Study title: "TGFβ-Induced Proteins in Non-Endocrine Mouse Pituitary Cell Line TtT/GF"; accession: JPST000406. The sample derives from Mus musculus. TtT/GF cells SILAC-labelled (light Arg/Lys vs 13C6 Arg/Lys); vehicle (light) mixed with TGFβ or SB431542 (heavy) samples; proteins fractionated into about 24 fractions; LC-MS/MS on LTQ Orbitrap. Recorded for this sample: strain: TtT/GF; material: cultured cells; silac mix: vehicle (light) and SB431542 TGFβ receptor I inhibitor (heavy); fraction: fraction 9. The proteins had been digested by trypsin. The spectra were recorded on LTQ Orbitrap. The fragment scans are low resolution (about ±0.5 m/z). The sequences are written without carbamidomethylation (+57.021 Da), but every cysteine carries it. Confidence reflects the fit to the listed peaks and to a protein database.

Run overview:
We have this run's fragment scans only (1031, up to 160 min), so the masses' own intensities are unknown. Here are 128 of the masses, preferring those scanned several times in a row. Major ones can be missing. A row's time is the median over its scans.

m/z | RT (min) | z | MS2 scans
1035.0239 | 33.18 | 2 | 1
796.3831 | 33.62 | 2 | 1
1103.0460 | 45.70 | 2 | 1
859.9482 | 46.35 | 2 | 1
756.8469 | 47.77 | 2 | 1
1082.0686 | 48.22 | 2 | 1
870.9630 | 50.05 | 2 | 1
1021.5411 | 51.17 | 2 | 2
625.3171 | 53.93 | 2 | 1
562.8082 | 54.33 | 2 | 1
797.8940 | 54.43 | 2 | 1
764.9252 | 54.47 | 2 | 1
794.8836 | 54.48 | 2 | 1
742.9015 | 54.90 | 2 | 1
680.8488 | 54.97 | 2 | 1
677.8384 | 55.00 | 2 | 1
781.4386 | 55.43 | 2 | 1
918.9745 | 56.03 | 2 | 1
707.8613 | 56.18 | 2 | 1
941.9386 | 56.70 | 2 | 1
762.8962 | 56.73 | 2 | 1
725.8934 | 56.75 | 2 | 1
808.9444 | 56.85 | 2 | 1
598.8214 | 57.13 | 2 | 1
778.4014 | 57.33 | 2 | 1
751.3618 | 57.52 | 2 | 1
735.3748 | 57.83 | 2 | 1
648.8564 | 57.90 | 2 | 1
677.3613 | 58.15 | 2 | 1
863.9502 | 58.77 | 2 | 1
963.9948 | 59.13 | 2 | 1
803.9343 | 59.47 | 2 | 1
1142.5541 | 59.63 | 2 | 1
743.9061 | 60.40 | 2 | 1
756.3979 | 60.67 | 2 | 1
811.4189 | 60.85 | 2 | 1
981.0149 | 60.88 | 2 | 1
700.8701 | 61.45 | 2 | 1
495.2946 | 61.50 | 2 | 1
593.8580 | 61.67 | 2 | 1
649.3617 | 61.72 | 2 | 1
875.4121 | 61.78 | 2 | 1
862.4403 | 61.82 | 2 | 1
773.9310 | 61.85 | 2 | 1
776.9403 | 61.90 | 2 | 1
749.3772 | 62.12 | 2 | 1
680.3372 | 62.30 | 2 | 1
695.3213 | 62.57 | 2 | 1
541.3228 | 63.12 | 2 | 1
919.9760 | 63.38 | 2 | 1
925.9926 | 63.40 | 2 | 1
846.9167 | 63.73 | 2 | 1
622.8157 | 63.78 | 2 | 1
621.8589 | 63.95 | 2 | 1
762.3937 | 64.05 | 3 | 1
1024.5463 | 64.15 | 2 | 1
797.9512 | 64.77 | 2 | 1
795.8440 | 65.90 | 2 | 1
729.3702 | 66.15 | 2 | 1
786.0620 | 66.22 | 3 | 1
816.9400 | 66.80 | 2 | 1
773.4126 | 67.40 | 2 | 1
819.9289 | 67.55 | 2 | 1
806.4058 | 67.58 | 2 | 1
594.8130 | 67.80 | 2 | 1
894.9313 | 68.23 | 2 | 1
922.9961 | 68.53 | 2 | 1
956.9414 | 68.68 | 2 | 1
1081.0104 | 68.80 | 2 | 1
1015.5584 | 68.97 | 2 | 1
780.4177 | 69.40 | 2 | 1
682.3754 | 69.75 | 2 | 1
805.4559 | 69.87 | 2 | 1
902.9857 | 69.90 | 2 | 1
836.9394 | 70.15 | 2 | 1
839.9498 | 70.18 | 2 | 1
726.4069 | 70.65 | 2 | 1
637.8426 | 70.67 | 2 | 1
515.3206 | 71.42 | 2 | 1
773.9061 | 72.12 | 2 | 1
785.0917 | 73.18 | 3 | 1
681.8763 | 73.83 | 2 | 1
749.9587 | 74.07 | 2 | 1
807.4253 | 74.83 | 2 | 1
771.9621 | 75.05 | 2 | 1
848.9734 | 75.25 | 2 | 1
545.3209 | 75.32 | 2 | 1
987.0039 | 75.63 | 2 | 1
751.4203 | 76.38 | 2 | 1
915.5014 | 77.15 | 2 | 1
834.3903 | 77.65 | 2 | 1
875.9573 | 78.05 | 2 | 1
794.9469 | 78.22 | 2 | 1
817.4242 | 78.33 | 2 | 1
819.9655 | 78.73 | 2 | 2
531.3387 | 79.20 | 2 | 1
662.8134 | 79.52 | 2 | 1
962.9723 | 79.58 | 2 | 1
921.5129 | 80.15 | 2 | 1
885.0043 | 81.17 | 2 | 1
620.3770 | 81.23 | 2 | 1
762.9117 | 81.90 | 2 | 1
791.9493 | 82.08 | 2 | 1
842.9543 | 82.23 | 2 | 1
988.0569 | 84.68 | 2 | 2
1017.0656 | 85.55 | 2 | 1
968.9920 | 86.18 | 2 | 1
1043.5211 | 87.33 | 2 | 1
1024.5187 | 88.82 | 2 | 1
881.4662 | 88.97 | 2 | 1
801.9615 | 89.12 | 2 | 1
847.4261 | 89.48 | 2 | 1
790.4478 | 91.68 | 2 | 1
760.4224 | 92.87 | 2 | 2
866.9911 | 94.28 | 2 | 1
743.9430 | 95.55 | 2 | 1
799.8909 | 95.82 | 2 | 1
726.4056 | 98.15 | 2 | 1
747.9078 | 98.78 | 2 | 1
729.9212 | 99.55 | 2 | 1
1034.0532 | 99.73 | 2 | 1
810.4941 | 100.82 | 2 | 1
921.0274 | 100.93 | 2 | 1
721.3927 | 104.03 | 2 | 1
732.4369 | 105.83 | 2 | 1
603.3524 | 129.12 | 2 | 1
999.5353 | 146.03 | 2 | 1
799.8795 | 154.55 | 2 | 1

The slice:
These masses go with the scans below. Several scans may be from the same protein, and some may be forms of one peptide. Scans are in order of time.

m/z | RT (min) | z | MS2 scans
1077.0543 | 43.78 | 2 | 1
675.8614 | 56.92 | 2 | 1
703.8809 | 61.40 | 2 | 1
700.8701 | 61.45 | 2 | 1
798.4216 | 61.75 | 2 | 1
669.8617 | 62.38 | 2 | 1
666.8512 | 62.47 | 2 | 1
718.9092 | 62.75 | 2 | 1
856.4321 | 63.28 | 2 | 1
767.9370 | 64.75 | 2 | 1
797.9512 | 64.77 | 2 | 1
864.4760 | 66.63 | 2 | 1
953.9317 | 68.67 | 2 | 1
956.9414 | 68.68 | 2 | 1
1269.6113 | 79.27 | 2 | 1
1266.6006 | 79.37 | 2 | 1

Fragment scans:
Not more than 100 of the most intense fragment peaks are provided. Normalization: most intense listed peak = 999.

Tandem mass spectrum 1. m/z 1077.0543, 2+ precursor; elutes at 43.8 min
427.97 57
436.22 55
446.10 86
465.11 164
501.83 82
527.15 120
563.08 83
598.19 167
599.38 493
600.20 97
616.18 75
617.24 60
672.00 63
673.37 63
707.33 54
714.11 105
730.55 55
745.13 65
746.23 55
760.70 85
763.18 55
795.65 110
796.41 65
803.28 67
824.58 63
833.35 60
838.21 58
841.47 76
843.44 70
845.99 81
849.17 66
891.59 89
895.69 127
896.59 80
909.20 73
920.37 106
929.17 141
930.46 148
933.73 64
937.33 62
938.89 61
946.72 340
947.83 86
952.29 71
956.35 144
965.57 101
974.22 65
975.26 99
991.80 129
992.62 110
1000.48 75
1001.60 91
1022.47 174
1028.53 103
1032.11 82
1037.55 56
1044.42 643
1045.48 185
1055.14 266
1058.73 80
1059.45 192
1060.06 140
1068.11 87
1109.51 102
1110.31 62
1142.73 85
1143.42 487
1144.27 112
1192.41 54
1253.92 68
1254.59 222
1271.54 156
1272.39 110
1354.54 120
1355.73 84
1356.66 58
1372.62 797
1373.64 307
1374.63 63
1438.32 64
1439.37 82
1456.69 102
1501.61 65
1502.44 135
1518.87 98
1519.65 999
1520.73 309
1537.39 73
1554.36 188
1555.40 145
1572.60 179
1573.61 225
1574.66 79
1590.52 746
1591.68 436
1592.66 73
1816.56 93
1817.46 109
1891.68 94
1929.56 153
Candidates: {"TCTTVAFTQVNSEDK(+6)GALAK(+6)": "99%"}
Source protein: Large ribosomal subunit protein eL8 (Rpl7a, P12970)
Matched peaks: y(5) (465.11) | y(6) (599.38) | y(7) (714.11) | y(8) (843.44) | y(9) (930.46) | y(10) (1044.42) | y(11) (1143.42) | y(12) (1271.54) | y(13) (1372.62) | y(14) (1519.65) | y(15) (1590.52) | y(18) (1891.68) | y(18)++ (946.72) | b(5) (563.08) | b(10) (1109.51) | b(13) (1439.37) | b(14) (1554.36) | b(17) (1816.56) | b(18)++ (965.57) | y(12)-NH3 (1254.59) | y(13)-H2O (1354.54) | y(14)-H2O (1501.61) | y(15)-H2O (1572.60) | y(15)-NH3 (1573.61) | b(4)-H2O (446.10) | b(6)-H2O (616.18) | b(7)-H2O (763.18) | b(14)-NH3 (1537.39) | a(4) (436.22) | p-H2O++ (1068.11) | y(6) 13C (600.20) | y(10) 13C (1045.48) | b(10) 13C (1110.31) | y(11) 13C (1144.27) | y(12) 13C (1272.39) | y(13)-H2O 13C (1355.73) | y(13) 13C (1373.64) | y(14) 13C (1520.73) | b(14) 13C (1555.40) | y(15)-NH3 13C (1574.66) | y(15) 13C (1591.68) | b(17) 13C (1817.46)

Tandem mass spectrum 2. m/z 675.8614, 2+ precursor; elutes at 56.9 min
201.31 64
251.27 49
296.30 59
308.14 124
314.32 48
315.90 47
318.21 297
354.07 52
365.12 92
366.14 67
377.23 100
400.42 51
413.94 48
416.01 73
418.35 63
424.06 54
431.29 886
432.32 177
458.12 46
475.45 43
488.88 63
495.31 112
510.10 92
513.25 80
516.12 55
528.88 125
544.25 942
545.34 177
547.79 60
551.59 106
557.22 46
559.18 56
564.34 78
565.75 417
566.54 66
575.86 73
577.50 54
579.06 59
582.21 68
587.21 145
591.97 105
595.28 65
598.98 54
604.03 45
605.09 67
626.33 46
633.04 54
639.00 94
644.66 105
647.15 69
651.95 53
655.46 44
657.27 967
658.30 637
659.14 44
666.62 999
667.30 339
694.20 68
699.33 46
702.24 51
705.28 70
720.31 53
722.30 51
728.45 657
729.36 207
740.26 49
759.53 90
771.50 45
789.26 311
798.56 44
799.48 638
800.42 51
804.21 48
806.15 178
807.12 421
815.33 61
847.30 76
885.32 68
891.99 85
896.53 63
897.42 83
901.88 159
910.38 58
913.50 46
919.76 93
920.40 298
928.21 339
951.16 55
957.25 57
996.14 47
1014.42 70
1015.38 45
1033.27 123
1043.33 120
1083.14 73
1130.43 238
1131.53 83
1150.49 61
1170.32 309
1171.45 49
Candidates: {"GYSDEAALILHR(+6)": "99%"}
Source protein: Alpha-mannosidase 2 (Man2a1, P27046)
Matched peaks: y(2) (318.21) | y(3) (431.29) | y(4) (544.25) | y(5) (657.27) | y(6) (728.45) | y(6)++ (365.12) | y(7) (799.48) | y(8) (928.21) | y(9) (1043.33) | y(10) (1130.43) | y(10)++ (565.75) | b(3) (308.14) | b(7) (694.20) | b(8) (807.12) | b(9) (920.40) | b(10) (1033.27) | b(11) (1170.32) | y(8)-H2O (910.38) | y(9)-H2O++ (513.25) | b(6)-H2O (605.09) | b(8)-H2O (789.26) | p-H2O++ (666.62) | y(3) 13C (432.32) | y(4) 13C (545.34) | y(6) 13C (729.36) | y(7) 13C (800.42) | y(10) 13C (1131.53) | b(11) 13C (1171.45)

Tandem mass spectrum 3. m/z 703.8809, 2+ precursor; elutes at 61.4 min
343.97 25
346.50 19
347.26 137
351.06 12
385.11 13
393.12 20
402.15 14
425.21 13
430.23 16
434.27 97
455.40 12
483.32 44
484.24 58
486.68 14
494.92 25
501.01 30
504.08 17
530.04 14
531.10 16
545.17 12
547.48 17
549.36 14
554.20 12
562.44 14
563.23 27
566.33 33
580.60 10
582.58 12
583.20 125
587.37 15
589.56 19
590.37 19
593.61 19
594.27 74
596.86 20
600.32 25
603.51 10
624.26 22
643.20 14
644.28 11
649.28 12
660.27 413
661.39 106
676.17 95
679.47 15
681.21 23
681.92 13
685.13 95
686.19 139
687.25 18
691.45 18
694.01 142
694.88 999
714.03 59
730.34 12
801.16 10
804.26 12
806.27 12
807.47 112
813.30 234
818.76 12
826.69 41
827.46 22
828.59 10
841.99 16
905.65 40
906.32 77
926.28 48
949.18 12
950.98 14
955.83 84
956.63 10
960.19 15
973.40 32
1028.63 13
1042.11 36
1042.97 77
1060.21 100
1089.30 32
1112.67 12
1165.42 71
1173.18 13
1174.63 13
Candidates: {"QICVVMLESPPK(+6)": "99%"}
Source protein: Poly(rC)-binding protein 2 (Pcbp2, Q61990) (or a close relative)
Matched peaks: y(3) (347.26) | y(4) (434.27) | y(5) (563.23) | y(6) (676.17) | y(7) (807.47) | y(8) (906.32) | y(10) (1165.42) | b(4) (501.01) | b(5) (600.32) | b(8) (973.40) | b(9) (1060.21) | b(4)-NH3 (484.24) | b(6)-NH3 (714.03) | b(5)-NH3 or y(10)++ (583.20) | p-H2O++ (694.88)

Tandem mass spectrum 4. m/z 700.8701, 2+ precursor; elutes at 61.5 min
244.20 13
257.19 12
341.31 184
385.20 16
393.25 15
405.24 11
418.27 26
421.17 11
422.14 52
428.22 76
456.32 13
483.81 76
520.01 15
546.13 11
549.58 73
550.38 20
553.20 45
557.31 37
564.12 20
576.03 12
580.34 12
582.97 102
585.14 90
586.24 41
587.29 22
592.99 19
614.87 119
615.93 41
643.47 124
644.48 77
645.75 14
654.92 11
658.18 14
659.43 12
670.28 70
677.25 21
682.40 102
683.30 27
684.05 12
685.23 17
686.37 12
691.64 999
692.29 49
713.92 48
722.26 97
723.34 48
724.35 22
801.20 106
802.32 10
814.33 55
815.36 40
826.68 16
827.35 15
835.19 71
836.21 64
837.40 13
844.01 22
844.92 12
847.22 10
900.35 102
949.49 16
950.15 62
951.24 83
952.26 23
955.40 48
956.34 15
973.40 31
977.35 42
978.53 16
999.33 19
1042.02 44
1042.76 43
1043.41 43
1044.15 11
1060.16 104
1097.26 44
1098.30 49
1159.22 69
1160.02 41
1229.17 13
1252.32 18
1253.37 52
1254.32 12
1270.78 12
Relative to scan 3, the neutral mass is about 6.02 Da lighter. Recurring here: that scan's b(8) and b(9). Shifted by that mass: that scan's y(3) to 341.31, y(4) to 428.22, y(5) to 557.31, y(6) to 670.28, y(7) to 801.20.
Candidates: {"QICVVMLESPPK": "99%"}
Source protein: Poly(rC)-binding protein 2 (Pcbp2, Q61990) (or a close relative)
Matched peaks: y(3) (341.31) | y(4) (428.22) | y(5) (557.31) | y(6) (670.28) | y(7) (801.20) | y(8) (900.35) | b(8) (973.40) | b(9) (1060.16) | b(5)-NH3 (582.97) | b(8)-H2O (955.40) | b(9)-NH3 (1043.41) | p-H2O++ (691.64) | y(7) 13C (802.32)

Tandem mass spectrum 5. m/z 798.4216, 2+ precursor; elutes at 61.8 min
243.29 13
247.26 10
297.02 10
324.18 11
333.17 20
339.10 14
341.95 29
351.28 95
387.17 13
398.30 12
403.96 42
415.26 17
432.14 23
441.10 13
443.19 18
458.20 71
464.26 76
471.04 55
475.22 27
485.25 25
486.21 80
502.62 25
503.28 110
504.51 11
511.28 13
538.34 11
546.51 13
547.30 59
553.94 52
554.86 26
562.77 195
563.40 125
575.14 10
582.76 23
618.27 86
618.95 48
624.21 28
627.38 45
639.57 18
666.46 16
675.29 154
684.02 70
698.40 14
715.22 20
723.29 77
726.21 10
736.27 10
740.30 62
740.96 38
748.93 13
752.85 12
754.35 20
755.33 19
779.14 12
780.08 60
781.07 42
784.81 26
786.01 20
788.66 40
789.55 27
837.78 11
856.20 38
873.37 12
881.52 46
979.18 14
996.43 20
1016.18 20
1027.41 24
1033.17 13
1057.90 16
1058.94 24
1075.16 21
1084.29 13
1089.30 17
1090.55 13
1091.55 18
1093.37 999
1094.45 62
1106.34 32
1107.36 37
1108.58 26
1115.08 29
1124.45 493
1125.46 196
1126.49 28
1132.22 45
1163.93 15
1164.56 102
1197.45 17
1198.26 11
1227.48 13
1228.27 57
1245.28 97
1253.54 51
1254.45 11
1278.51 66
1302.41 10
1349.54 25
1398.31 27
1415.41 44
Candidates: {"DLLEPGCSVLLNHK at M+1": "90%"}
Source protein: 26S proteasome regulatory subunit 4 (Psmc1, P62192)
Matched peaks: y(5) (624.21) | y(6) (723.29) | y(9) (1027.41) | y(10) (1124.45) | y(10)++ (562.77) | y(11) (1253.54) | y(11)++ (627.38) | y(13)++ (740.30) | b(3) (341.95) | b(4) (471.04) | y(10)-H2O (1106.34) | y(10)-NH3 (1107.36) | y(11)-H2O++ (618.27) | y(12)-NH3 (1349.54) | y(12)-H2O++ or y(12)-NH3++ (675.29) | y(10) 13C (1125.46) | y(11) 13C (1254.45)

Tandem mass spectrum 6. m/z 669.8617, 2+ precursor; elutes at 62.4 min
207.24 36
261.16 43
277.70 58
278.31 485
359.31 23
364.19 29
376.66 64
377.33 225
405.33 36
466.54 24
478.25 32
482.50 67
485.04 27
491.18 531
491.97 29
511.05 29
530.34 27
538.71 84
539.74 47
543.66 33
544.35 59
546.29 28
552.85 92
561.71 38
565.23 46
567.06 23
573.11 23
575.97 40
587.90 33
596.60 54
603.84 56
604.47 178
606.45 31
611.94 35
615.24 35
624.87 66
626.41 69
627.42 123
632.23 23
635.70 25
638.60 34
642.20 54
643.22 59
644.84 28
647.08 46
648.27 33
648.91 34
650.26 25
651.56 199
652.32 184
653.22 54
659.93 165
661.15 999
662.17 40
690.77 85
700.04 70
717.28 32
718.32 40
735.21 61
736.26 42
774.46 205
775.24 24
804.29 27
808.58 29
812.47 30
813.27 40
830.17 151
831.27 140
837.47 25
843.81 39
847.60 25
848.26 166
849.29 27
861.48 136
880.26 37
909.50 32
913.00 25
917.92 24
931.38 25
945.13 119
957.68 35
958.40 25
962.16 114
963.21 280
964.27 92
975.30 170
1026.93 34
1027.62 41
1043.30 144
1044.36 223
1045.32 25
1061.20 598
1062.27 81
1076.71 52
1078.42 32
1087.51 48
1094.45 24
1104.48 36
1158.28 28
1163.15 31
Candidates: {"SFENSLGINVPR(+6)": "99%"}
Source protein: UTP--glucose-1-phosphate uridylyltransferase (Ugp2, Q91ZJ5)
Matched peaks: y(2) (278.31) | y(3) (377.33) | y(4) (491.18) | y(5) (604.47) | y(7) (774.46) | y(8) (861.48) | y(9) (975.30) | y(10) (1104.48) | y(10)++ (552.85) | b(5) (565.23) | b(7) (735.21) | b(8) (848.26) | b(9) (962.16) | b(10) (1061.20) | y(9)-NH3 (958.40) | y(10)-NH3 (1087.51) | b(7)-H2O (717.28) | b(8)-H2O (830.17) | b(10)-H2O (1043.30) | b(10)-NH3 (1044.36) | b(8) 13C (849.29) | b(10)-NH3 13C (1045.32) | b(10) 13C (1062.27)

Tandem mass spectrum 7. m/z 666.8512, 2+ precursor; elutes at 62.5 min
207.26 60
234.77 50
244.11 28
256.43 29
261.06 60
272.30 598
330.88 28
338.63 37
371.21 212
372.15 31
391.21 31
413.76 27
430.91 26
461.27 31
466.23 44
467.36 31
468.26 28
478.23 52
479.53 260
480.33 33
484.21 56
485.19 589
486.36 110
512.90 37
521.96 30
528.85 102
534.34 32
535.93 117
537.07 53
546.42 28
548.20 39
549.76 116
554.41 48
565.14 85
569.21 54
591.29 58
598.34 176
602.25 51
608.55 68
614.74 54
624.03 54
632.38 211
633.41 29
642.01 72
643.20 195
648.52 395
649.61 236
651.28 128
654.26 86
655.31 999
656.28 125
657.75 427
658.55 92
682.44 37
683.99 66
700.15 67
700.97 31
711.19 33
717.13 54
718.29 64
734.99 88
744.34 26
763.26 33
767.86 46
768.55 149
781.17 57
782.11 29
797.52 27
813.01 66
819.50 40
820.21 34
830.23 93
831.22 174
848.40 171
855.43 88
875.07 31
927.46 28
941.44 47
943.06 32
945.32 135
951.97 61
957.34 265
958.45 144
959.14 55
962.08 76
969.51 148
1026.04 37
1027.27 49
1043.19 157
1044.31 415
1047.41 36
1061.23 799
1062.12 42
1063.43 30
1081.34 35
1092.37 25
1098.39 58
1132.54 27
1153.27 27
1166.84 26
Against scan 6, the neutral mass is about 6.02 Da lighter. Recurring here: scan 6's b(5) and b(8). Moved by the same mass: scan 6's y(2) to 272.30, y(3) to 371.21, y(4) to 485.19, y(5) to 598.34, y(7) to 768.55.
Candidates: {"SFENSLGINVPR": "99%"}
Source protein: UTP--glucose-1-phosphate uridylyltransferase (Ugp2, Q91ZJ5)
Matched peaks: y(2) (272.30) | y(3) (371.21) | y(4) (485.19) | y(5) (598.34) | y(6) (655.31) | y(7) (768.55) | y(8) (855.43) | y(9) (969.51) | y(10)++ (549.76) | b(4) (478.23) | b(5) (565.14) | b(8) (848.40) | b(5)-NH3 (548.20) | b(7)-NH3 (718.29) | b(9)-NH3 (945.32) | p-H2O++ (657.75) | y(3) 13C (372.15) | y(4) 13C (486.36) | y(6) 13C (656.28)

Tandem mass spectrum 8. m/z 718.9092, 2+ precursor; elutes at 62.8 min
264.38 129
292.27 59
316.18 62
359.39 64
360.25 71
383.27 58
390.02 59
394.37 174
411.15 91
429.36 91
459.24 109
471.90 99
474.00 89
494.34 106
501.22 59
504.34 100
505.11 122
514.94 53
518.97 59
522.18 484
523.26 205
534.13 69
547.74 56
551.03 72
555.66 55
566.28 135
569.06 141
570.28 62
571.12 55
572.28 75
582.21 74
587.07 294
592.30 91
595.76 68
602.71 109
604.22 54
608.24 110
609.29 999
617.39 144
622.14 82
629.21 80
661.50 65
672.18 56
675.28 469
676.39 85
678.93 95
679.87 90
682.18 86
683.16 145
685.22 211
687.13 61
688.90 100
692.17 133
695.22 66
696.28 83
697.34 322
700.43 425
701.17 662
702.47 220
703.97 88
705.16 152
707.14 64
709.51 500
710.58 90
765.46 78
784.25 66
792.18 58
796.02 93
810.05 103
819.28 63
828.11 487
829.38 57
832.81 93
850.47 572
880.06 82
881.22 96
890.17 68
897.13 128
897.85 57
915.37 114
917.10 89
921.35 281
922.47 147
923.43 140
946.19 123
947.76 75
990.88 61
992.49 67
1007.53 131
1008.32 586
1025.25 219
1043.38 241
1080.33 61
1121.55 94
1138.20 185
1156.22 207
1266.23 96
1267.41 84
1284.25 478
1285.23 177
Candidates: {"IDSLSAQLSQLQK(+6)": "99%"}
Source protein: Prelamin-A/C (Lmna, P48678)
Matched peaks: y(4) (522.18) | y(5) (609.29) | y(7) (850.47) | y(8) (921.35) | y(9) (1008.32) | y(10) (1121.55) | b(6) (587.07) | b(8) (828.11) | b(9) (915.37) | b(10) (1043.38) | b(4)-H2O (411.15) | b(6)-H2O (569.06) | a(7) (687.13) | y(4)-NH3 or y(9)++ (505.11) | p-H2O++ (709.51) | y(4) 13C (523.26) | y(8) 13C (922.47)

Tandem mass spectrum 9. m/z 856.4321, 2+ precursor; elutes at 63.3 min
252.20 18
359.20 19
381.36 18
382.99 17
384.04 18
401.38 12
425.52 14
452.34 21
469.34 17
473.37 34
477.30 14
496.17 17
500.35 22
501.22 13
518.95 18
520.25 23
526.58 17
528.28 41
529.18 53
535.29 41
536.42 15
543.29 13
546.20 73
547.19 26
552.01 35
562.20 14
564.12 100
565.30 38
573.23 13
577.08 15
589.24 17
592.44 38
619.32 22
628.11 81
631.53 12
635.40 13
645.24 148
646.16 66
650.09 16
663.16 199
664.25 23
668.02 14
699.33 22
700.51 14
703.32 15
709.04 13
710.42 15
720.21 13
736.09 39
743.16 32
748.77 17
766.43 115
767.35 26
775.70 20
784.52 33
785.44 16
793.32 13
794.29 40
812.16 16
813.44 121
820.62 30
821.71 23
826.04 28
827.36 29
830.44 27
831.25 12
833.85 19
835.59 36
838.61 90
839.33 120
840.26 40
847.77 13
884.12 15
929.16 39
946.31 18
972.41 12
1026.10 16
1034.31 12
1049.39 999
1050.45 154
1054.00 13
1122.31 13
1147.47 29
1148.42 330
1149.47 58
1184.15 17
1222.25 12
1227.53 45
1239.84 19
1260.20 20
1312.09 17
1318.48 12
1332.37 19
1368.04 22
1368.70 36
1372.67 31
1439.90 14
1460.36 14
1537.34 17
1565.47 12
Candidates: {"SGQAGYVPCNILAEAR(+6)": "99%"}
Source protein: Epidermal growth factor receptor kinase substrate 8-like protein 2 (Eps8l2, Q99K30)
Matched peaks: y(9) (1049.39) | y(10) (1148.42) | y(12) (1368.70) | y(14)++ (784.52) | b(6) (564.12) | b(7) (663.16) | b(11) (1147.47) | b(6)-H2O (546.20) | b(7)-H2O (645.24) | b(8)-NH3 (743.16) | b(7) 13C (664.25) | y(9) 13C (1050.45) | y(10) 13C (1149.47)

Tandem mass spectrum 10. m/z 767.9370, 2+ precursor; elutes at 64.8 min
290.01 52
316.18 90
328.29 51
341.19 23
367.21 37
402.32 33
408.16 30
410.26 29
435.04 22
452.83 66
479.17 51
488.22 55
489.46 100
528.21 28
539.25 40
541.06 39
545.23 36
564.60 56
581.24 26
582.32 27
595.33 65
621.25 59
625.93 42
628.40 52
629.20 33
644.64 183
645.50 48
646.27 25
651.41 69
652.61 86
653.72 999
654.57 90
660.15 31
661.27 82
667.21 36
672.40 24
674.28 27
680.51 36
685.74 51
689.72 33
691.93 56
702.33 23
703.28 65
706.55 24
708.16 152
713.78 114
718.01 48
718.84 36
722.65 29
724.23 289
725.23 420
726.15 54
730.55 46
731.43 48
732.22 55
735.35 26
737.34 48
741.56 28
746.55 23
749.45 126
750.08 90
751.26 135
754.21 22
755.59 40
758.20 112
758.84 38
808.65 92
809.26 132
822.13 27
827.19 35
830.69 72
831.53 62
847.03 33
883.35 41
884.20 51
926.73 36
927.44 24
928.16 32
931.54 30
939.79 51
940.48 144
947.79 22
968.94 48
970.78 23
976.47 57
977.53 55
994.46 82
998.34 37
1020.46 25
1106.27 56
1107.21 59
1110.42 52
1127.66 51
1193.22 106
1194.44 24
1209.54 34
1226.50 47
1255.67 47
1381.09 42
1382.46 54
Candidates: {"VEPVGLMTGSGVVGVK(+6)": "99%"}
Source protein: Multifunctional protein CAD (Cad, B2RQC6)
Matched peaks: y(7) (651.41) | y(10) (940.48) | y(14)++ (653.72) | b(6) (595.33) | b(12) (1127.66) | y(5)-H2O (489.46) | a(14) (1255.67) | y(9) or b(8)-H2O (809.26)

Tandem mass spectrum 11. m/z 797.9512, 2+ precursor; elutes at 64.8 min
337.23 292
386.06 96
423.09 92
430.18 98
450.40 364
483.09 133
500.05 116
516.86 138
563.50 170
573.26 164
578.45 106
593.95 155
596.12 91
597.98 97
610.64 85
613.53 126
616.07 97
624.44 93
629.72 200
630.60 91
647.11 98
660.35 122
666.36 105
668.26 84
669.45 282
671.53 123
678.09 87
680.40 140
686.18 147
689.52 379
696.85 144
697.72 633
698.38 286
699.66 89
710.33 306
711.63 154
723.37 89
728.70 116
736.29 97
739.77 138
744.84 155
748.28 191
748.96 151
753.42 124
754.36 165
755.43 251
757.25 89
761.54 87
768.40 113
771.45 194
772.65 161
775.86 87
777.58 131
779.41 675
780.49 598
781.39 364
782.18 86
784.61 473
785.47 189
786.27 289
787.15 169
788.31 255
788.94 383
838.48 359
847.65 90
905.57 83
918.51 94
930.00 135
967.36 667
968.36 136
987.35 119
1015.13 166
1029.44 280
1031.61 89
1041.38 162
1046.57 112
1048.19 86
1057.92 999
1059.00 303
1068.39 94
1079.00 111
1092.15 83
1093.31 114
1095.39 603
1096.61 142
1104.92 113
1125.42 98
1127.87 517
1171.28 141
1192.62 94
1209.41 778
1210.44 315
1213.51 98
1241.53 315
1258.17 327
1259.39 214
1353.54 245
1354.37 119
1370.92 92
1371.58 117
Candidates: {"VTGQNQEQFLLLAK(+6)": "99%"}
Source protein: COP9 signalosome complex subunit 7a (Cops7a, Q9CZ04)
Matched peaks: y(3) (337.23) | y(4) (450.40) | y(6) (710.33) | y(7) (838.48) | y(8) (967.36) | y(9) (1095.39) | y(10) (1209.41) | y(11)++ (669.45) | y(12)++ (697.72) | b(4) (386.06) | b(5) (500.05) | b(7) (757.25) | b(12) (1371.58) | b(5)-NH3 (483.09) | b(12)-H2O (1353.54) | p-H2O++ (788.94) | y(8) 13C (968.36) | y(10) 13C (1210.44) | b(12)-H2O 13C (1354.37)

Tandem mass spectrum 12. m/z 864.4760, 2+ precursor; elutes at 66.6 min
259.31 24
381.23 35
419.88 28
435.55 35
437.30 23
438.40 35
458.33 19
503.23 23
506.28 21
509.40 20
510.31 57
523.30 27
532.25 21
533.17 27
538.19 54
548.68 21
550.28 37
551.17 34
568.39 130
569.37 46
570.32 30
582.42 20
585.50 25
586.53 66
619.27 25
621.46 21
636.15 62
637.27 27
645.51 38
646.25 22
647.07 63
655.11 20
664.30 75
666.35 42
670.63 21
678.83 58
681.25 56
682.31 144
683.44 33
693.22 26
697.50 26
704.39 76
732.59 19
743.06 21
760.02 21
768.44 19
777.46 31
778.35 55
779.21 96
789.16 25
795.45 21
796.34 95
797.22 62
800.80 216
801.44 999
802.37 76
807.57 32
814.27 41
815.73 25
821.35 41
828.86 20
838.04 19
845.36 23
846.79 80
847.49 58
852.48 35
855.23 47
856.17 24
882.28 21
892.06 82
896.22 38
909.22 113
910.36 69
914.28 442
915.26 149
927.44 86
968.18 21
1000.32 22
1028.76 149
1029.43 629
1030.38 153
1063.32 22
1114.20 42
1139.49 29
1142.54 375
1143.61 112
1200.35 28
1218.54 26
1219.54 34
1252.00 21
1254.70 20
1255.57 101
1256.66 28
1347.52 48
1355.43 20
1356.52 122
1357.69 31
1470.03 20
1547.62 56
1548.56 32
Candidates: {"GNSLTLIDLPGHESLR(+6)": "99%"}
Source protein: Signal recognition particle receptor subunit beta (Srprb, P47758)
Matched peaks: y(3) (381.23) | y(4) (510.31) | y(6) (704.39) | y(7) (801.44) | y(8) (914.28) | y(9) (1029.43) | y(10) (1142.54) | y(11) (1255.57) | y(12) (1356.52) | y(14)++ (779.21) | b(8) (814.27) | b(9) (927.44) | b(12) (1218.54) | b(13) (1347.52) | b(15) (1547.62) | b(6)-H2O (568.39) | b(7)-H2O (681.25) | b(7)-NH3 (682.31) | b(8)-H2O (796.34) | b(9)-H2O (909.22) | b(7)-NH3 13C (683.44) | y(7) 13C (802.37) | y(8) 13C (915.26) | y(9) 13C (1030.38) | y(10) 13C (1143.61) | y(11) 13C (1256.66) | y(12) 13C (1357.69) | b(15) 13C (1548.56)

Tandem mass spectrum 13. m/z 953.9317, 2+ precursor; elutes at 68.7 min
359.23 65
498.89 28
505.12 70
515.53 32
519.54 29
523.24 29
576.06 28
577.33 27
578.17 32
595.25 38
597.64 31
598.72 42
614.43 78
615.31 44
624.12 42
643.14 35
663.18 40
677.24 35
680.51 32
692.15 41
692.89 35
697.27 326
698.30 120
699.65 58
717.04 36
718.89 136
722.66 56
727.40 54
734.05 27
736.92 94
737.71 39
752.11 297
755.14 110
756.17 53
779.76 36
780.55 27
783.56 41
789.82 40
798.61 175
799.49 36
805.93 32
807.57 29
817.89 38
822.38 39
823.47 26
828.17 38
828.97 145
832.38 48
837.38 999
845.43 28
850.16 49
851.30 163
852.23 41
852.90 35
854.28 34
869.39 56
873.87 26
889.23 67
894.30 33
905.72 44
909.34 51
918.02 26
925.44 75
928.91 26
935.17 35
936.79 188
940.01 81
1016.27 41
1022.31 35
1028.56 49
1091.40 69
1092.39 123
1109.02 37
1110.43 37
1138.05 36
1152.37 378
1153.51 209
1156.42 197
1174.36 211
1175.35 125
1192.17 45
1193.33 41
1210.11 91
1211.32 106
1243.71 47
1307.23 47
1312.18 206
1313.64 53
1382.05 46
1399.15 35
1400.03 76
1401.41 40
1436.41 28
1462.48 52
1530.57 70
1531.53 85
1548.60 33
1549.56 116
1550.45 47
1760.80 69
Candidates: {"GSMTMSCPWATPQLPDK": "99%"}
Source protein: Monofunctional C1-tetrahydrofolate synthase, mitochondrial (Mthfd1l, Q3V3R1)
Matched peaks: y(6) (697.27) | y(7) (798.61) | y(8) (869.39) | y(10) (1152.37) | b(6) (595.25) | b(7) (755.14) | b(11) (1210.11) | b(14) (1548.60) | b(16) (1760.80) | y(8)-H2O (851.30) | b(7)-H2O (736.92) | b(10)-H2O (1091.40) | b(14)-NH3 (1531.53) | y(6) 13C (698.30) | b(7) 13C (756.17) | y(7) 13C (799.49) | y(10) 13C (1153.51)

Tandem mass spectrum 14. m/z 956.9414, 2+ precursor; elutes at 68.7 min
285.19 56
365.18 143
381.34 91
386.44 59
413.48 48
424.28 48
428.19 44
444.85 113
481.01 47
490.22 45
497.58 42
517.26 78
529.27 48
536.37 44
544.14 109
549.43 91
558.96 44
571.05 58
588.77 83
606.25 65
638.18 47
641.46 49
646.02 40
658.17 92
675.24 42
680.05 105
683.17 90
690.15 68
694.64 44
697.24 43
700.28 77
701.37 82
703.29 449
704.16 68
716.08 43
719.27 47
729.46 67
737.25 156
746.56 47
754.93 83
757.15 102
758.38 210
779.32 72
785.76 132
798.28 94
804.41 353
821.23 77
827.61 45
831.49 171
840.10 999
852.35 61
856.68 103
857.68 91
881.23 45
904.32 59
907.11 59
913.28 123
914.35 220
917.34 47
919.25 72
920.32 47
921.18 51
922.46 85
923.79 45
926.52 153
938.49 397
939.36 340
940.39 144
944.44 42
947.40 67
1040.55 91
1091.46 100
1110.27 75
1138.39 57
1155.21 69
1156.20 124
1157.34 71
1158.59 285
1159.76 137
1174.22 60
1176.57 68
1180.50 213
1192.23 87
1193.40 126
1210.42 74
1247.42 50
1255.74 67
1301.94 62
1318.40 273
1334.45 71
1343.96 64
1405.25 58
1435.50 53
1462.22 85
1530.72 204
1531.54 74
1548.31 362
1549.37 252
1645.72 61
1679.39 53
Compared with scan 13, the neutral mass is about 6.02 Da heavier. The peaks in common include scan 13's b(11). Shifted by that mass: scan 13's y(6) to 703.29, y(7) to 804.41, y(10) to 1158.59.
Candidates: {"GSMTMSCPWATPQLPDK(+6)": "99%"}
Source protein: Monofunctional C1-tetrahydrofolate synthase, mitochondrial (Mthfd1l, Q3V3R1)
Matched peaks: y(3) (365.18) | y(5) (606.25) | y(6) (703.29) | y(7) (804.41) | y(10) (1158.59) | b(8) (852.35) | b(11) (1210.42) | b(13) (1435.50) | b(15) (1645.72) | b(5)-H2O (490.22) | b(7)-H2O (737.25) | y(6) 13C (704.16) | y(10) 13C (1159.76)

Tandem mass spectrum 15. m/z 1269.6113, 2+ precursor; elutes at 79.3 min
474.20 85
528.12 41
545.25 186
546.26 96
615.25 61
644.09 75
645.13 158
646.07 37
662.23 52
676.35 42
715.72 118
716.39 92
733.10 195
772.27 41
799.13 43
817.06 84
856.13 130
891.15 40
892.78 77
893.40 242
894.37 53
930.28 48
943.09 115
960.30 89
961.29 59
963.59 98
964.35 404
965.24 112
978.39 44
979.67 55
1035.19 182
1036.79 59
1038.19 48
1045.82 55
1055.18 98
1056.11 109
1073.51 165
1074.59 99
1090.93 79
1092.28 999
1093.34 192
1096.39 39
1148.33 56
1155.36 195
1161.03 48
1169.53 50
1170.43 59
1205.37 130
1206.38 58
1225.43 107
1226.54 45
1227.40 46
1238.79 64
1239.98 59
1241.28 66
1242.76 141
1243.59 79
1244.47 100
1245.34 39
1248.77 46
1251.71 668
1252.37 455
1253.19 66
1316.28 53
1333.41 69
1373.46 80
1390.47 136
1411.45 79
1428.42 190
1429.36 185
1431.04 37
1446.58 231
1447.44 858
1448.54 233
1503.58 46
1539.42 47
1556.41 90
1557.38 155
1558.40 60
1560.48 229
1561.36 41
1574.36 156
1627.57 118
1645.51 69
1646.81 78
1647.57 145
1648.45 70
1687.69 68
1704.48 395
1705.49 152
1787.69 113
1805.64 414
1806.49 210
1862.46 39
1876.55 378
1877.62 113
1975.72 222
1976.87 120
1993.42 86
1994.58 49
Candidates: {"QAFTDVATGSLGQGLGAACGMAYTGK(+6)": "99%"}
Source protein: Transketolase (Tkt, P40142)
Matched peaks: y(4) (474.20) | y(5) (545.25) | y(6) (676.35) | y(8) (893.40) | y(9) (964.35) | y(10) (1035.19) | y(11) (1092.28) | y(12) (1205.37) | y(14) (1390.47) | y(15) (1447.44) | y(16) (1560.48) | y(17) (1647.57) | y(18) (1704.48) | y(19) (1805.64) | y(20) (1876.55) | y(22)++ (1045.82) | y(23)++ (1096.39) | b(6) (662.23) | b(9) (891.15) | b(10) (978.39) | b(12) (1148.33) | b(14) (1333.41) | b(15) (1446.58) | b(16) (1503.58) | b(17) (1574.36) | b(18) (1645.51) | b(20) (1862.46) | y(5)-NH3 (528.12) | y(14)-NH3 (1373.46) | y(18)-NH3 (1687.69) | b(6)-H2O (644.09) | b(6)-NH3 (645.13) | b(8)-NH3 (817.06) | b(10)-H2O (960.30) | b(14)-NH3 (1316.28) | b(15)-H2O (1428.42) | b(17)-H2O (1556.41) | b(18)-H2O (1627.57) | y(7) or b(7) (733.10) | b(19)-H2O or y(19)-H2O (1787.69) | y(21) or b(21)-H2O (1975.72) | b(6)-NH3 13C (646.07) | y(8) 13C (894.37) | y(9) 13C (965.24) | y(11) 13C (1093.34) | y(12) 13C (1206.38) | b(15)-H2O 13C (1429.36) | y(15) 13C (1448.54) | y(16) 13C (1561.36) | y(17) 13C (1648.45) | y(18) 13C (1705.49) | y(19) 13C (1806.49) | y(20) 13C (1877.62)

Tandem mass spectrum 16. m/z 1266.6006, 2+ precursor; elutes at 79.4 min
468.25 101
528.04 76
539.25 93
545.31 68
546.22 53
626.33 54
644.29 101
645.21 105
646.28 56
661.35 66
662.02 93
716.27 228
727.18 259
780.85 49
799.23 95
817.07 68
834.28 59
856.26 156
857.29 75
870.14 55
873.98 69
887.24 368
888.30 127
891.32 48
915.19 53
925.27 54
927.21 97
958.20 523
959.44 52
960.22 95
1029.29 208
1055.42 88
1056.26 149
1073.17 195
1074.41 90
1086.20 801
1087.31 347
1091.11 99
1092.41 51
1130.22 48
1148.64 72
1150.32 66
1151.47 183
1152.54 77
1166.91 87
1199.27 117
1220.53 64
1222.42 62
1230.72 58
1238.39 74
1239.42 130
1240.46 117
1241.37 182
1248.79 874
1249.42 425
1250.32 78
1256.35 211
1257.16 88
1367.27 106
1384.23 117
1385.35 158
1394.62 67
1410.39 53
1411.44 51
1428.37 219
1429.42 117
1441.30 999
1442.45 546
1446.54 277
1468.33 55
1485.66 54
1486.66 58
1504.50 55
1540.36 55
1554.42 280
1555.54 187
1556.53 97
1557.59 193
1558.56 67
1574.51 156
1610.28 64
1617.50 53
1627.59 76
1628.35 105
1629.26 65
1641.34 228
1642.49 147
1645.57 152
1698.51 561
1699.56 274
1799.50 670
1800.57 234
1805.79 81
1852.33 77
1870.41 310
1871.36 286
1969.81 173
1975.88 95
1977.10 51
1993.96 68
Compared with scan 15, this peptide measures about 6.02 Da lighter. Recurring here: that scan's b(6), b(15), b(17) and b(18). Shifted by that mass: that scan's y(4) to 468.25, y(5) to 539.25, y(8) to 887.24, y(9) to 958.20, y(10) to 1029.29.
Candidates: {"QAFTDVATGSLGQGLGAACGMAYTGK": "99%"}
Source protein: Transketolase (Tkt, P40142)
Matched peaks: y(4) (468.25) | y(5) (539.25) | y(7) (727.18) | y(8) (887.24) | y(9) (958.20) | y(10) (1029.29) | y(11) (1086.20) | y(12) (1199.27) | y(13) (1256.35) | y(14) (1384.23) | y(15) (1441.30) | y(16) (1554.42) | y(17) (1641.34) | y(18) (1698.51) | y(19) (1799.50) | y(20) (1870.41) | y(21) (1969.81) | y(24)++ (1166.91) | b(6) (662.02) | b(8) (834.28) | b(11) (1091.11) | b(15) (1446.54) | b(17) (1574.51) | b(18) (1645.57) | b(19) (1805.79) | y(8)-NH3 (870.14) | y(13)-H2O (1238.39) | b(6)-NH3 (645.21) | b(7)-NH3 (716.27) | b(8)-NH3 (817.07) | b(9)-NH3 (873.98) | b(10)-H2O (960.22) | b(11)-H2O (1073.17) | b(12)-H2O (1130.22) | b(15)-H2O (1428.37) | b(16)-H2O (1485.66) | b(16)-NH3 (1486.66) | b(17)-NH3 (1557.59) | b(18)-H2O (1627.59) | a(18) (1617.50) | b(6)-NH3 13C (646.28) | y(8) 13C (888.30) | y(11) 13C (1087.31) | y(13) 13C (1257.16) | y(15) 13C (1442.45) | y(16) 13C (1555.54) | b(17)-NH3 13C (1558.56) | y(17) 13C (1642.49) | y(18) 13C (1699.56) | y(19) 13C (1800.57) | y(20) 13C (1871.36)

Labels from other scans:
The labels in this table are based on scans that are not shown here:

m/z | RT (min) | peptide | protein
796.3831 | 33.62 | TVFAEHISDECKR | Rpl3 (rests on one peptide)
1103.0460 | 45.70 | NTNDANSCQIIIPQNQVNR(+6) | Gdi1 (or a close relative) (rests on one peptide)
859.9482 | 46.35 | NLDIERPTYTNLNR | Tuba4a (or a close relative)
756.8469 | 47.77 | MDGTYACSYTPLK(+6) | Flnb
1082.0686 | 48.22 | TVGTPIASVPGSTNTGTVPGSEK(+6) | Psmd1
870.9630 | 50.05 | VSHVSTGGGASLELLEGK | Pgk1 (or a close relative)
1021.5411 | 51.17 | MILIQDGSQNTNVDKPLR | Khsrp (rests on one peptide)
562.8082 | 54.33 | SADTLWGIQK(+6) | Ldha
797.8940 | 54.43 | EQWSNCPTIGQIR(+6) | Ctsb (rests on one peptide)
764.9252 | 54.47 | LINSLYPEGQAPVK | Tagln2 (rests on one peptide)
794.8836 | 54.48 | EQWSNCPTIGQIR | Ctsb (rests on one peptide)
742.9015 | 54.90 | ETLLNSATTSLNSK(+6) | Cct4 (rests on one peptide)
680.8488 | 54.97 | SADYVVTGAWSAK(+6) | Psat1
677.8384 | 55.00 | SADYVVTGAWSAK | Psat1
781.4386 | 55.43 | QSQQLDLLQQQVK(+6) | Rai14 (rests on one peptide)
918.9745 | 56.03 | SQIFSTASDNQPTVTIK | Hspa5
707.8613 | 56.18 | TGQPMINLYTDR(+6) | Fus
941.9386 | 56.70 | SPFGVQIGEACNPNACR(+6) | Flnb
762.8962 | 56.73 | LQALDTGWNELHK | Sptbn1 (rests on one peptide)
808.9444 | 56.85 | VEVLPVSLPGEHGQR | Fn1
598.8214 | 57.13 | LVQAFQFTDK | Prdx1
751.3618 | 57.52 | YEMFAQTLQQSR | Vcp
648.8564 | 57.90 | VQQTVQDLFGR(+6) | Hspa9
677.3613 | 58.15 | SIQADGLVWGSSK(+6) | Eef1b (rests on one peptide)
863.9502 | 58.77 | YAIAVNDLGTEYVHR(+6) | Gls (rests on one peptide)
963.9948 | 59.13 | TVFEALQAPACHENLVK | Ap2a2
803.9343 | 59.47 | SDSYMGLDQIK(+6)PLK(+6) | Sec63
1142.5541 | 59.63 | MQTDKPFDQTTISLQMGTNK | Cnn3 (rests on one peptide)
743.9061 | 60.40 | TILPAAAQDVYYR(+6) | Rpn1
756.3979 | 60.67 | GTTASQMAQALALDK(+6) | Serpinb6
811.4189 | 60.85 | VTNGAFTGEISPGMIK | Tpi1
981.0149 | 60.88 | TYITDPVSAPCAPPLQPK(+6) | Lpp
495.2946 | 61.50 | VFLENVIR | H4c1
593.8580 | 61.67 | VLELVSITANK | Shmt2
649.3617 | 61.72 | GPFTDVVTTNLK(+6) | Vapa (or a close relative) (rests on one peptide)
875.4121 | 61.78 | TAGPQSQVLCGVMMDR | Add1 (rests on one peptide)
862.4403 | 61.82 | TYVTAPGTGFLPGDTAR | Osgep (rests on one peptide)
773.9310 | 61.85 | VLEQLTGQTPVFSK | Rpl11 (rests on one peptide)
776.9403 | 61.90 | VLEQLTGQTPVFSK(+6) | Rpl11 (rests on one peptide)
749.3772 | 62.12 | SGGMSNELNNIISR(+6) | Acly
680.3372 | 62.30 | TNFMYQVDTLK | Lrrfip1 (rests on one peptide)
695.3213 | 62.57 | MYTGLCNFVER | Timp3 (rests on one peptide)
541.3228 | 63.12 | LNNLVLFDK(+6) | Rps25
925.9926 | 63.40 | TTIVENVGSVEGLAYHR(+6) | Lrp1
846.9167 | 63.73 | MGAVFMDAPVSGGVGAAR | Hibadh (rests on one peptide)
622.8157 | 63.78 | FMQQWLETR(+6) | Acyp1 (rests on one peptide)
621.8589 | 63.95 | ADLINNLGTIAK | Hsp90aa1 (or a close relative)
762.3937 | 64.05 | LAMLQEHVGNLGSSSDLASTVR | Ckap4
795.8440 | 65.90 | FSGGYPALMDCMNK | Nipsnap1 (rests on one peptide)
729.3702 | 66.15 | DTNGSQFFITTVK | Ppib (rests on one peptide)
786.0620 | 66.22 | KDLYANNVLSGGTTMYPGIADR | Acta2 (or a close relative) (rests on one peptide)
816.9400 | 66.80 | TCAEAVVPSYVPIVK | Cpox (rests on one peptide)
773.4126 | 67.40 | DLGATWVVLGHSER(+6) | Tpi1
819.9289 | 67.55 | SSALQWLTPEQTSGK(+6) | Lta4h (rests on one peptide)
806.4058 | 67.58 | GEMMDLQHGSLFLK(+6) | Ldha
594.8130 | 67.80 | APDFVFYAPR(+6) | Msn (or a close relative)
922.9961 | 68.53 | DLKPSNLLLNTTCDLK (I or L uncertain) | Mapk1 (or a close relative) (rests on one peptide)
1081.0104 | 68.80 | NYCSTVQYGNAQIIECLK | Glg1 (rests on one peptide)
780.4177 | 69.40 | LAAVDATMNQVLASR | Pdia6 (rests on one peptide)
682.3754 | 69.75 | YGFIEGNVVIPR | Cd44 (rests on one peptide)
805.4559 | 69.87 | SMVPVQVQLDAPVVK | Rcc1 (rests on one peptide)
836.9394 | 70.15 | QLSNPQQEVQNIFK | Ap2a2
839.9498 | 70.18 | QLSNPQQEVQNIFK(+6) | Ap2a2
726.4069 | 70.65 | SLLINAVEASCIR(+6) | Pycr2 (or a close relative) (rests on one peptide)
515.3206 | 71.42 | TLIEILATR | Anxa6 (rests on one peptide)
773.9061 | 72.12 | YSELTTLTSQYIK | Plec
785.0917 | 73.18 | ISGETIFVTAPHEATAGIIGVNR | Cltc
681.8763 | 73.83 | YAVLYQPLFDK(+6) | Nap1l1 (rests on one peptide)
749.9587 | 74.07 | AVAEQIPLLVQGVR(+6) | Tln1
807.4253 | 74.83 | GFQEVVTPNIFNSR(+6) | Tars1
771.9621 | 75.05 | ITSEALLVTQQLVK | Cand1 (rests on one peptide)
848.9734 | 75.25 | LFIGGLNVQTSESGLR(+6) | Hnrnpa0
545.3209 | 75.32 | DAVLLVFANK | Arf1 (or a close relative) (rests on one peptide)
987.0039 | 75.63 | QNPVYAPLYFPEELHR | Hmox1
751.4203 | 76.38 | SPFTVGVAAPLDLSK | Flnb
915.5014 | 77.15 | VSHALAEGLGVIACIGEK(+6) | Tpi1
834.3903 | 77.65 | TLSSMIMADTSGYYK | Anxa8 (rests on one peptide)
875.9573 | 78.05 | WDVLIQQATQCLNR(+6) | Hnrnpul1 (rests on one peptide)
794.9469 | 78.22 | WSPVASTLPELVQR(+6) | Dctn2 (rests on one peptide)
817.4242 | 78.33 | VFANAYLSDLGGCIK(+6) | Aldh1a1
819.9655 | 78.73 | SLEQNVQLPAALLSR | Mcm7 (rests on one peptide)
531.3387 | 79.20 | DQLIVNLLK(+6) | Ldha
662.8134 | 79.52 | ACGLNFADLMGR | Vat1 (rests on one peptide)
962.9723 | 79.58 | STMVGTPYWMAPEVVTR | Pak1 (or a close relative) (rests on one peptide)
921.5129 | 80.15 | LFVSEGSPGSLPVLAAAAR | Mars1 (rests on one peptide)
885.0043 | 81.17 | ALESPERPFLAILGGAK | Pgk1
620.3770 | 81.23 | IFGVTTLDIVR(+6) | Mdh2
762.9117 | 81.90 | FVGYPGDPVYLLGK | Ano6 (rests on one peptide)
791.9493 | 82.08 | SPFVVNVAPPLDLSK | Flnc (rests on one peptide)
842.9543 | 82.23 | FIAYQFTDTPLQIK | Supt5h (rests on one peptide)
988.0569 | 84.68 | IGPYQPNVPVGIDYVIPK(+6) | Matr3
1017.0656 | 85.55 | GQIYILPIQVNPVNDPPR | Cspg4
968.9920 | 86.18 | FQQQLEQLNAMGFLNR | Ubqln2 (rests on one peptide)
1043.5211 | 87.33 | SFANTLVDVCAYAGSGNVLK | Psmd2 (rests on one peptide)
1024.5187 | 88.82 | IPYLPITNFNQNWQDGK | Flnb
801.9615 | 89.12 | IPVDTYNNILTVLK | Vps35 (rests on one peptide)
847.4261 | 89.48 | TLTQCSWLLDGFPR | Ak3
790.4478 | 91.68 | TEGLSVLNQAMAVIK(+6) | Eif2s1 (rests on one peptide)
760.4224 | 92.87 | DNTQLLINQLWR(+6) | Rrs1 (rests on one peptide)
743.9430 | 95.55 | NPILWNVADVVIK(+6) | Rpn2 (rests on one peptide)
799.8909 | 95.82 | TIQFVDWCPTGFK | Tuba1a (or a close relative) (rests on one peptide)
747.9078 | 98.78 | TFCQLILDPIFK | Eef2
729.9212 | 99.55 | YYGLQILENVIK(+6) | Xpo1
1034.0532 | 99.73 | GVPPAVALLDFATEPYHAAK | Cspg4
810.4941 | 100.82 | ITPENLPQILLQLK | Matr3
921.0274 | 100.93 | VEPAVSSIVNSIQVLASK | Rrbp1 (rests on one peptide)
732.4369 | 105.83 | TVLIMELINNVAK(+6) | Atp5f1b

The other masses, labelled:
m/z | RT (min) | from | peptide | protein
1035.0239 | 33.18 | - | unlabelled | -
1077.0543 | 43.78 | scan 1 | TCTTVAFTQVNSEDK(+6)GALAK(+6) | Rpl7a
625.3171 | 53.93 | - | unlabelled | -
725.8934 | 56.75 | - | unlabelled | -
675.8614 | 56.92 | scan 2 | GYSDEAALILHR(+6) | Man2a1
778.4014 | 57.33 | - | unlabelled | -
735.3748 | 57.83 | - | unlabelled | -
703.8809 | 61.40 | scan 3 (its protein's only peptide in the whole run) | QICVVMLESPPK(+6) | Pcbp2 (or a close relative) (rests on one peptide)
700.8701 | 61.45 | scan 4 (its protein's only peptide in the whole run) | QICVVMLESPPK | Pcbp2 (or a close relative) (rests on one peptide)
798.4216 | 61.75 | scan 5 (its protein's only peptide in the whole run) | DLLEPGCSVLLNHK at M+1 | Psmc1 (rests on one peptide)
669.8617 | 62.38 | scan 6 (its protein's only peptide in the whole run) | SFENSLGINVPR(+6) | Ugp2 (rests on one peptide)
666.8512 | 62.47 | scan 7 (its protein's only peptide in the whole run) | SFENSLGINVPR | Ugp2 (rests on one peptide)
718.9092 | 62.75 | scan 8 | IDSLSAQLSQLQK(+6) | Lmna
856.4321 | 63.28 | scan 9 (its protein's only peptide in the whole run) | SGQAGYVPCNILAEAR(+6) | Eps8l2 (rests on one peptide)
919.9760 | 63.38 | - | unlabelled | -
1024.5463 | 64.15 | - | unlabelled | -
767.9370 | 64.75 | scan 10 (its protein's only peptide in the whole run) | VEPVGLMTGSGVVGVK(+6) | Cad (rests on one peptide)
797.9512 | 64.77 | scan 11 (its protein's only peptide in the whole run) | VTGQNQEQFLLLAK(+6) | Cops7a (rests on one peptide)
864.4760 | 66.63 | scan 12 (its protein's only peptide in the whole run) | GNSLTLIDLPGHESLR(+6) | Srprb (rests on one peptide)
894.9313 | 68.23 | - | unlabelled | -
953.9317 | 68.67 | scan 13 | GSMTMSCPWATPQLPDK | Mthfd1l
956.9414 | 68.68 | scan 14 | GSMTMSCPWATPQLPDK(+6) | Mthfd1l
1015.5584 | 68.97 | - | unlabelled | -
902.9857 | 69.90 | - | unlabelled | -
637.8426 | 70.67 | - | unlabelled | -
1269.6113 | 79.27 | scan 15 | QAFTDVATGSLGQGLGAACGMAYTGK(+6) | Tkt
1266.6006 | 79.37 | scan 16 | QAFTDVATGSLGQGLGAACGMAYTGK | Tkt
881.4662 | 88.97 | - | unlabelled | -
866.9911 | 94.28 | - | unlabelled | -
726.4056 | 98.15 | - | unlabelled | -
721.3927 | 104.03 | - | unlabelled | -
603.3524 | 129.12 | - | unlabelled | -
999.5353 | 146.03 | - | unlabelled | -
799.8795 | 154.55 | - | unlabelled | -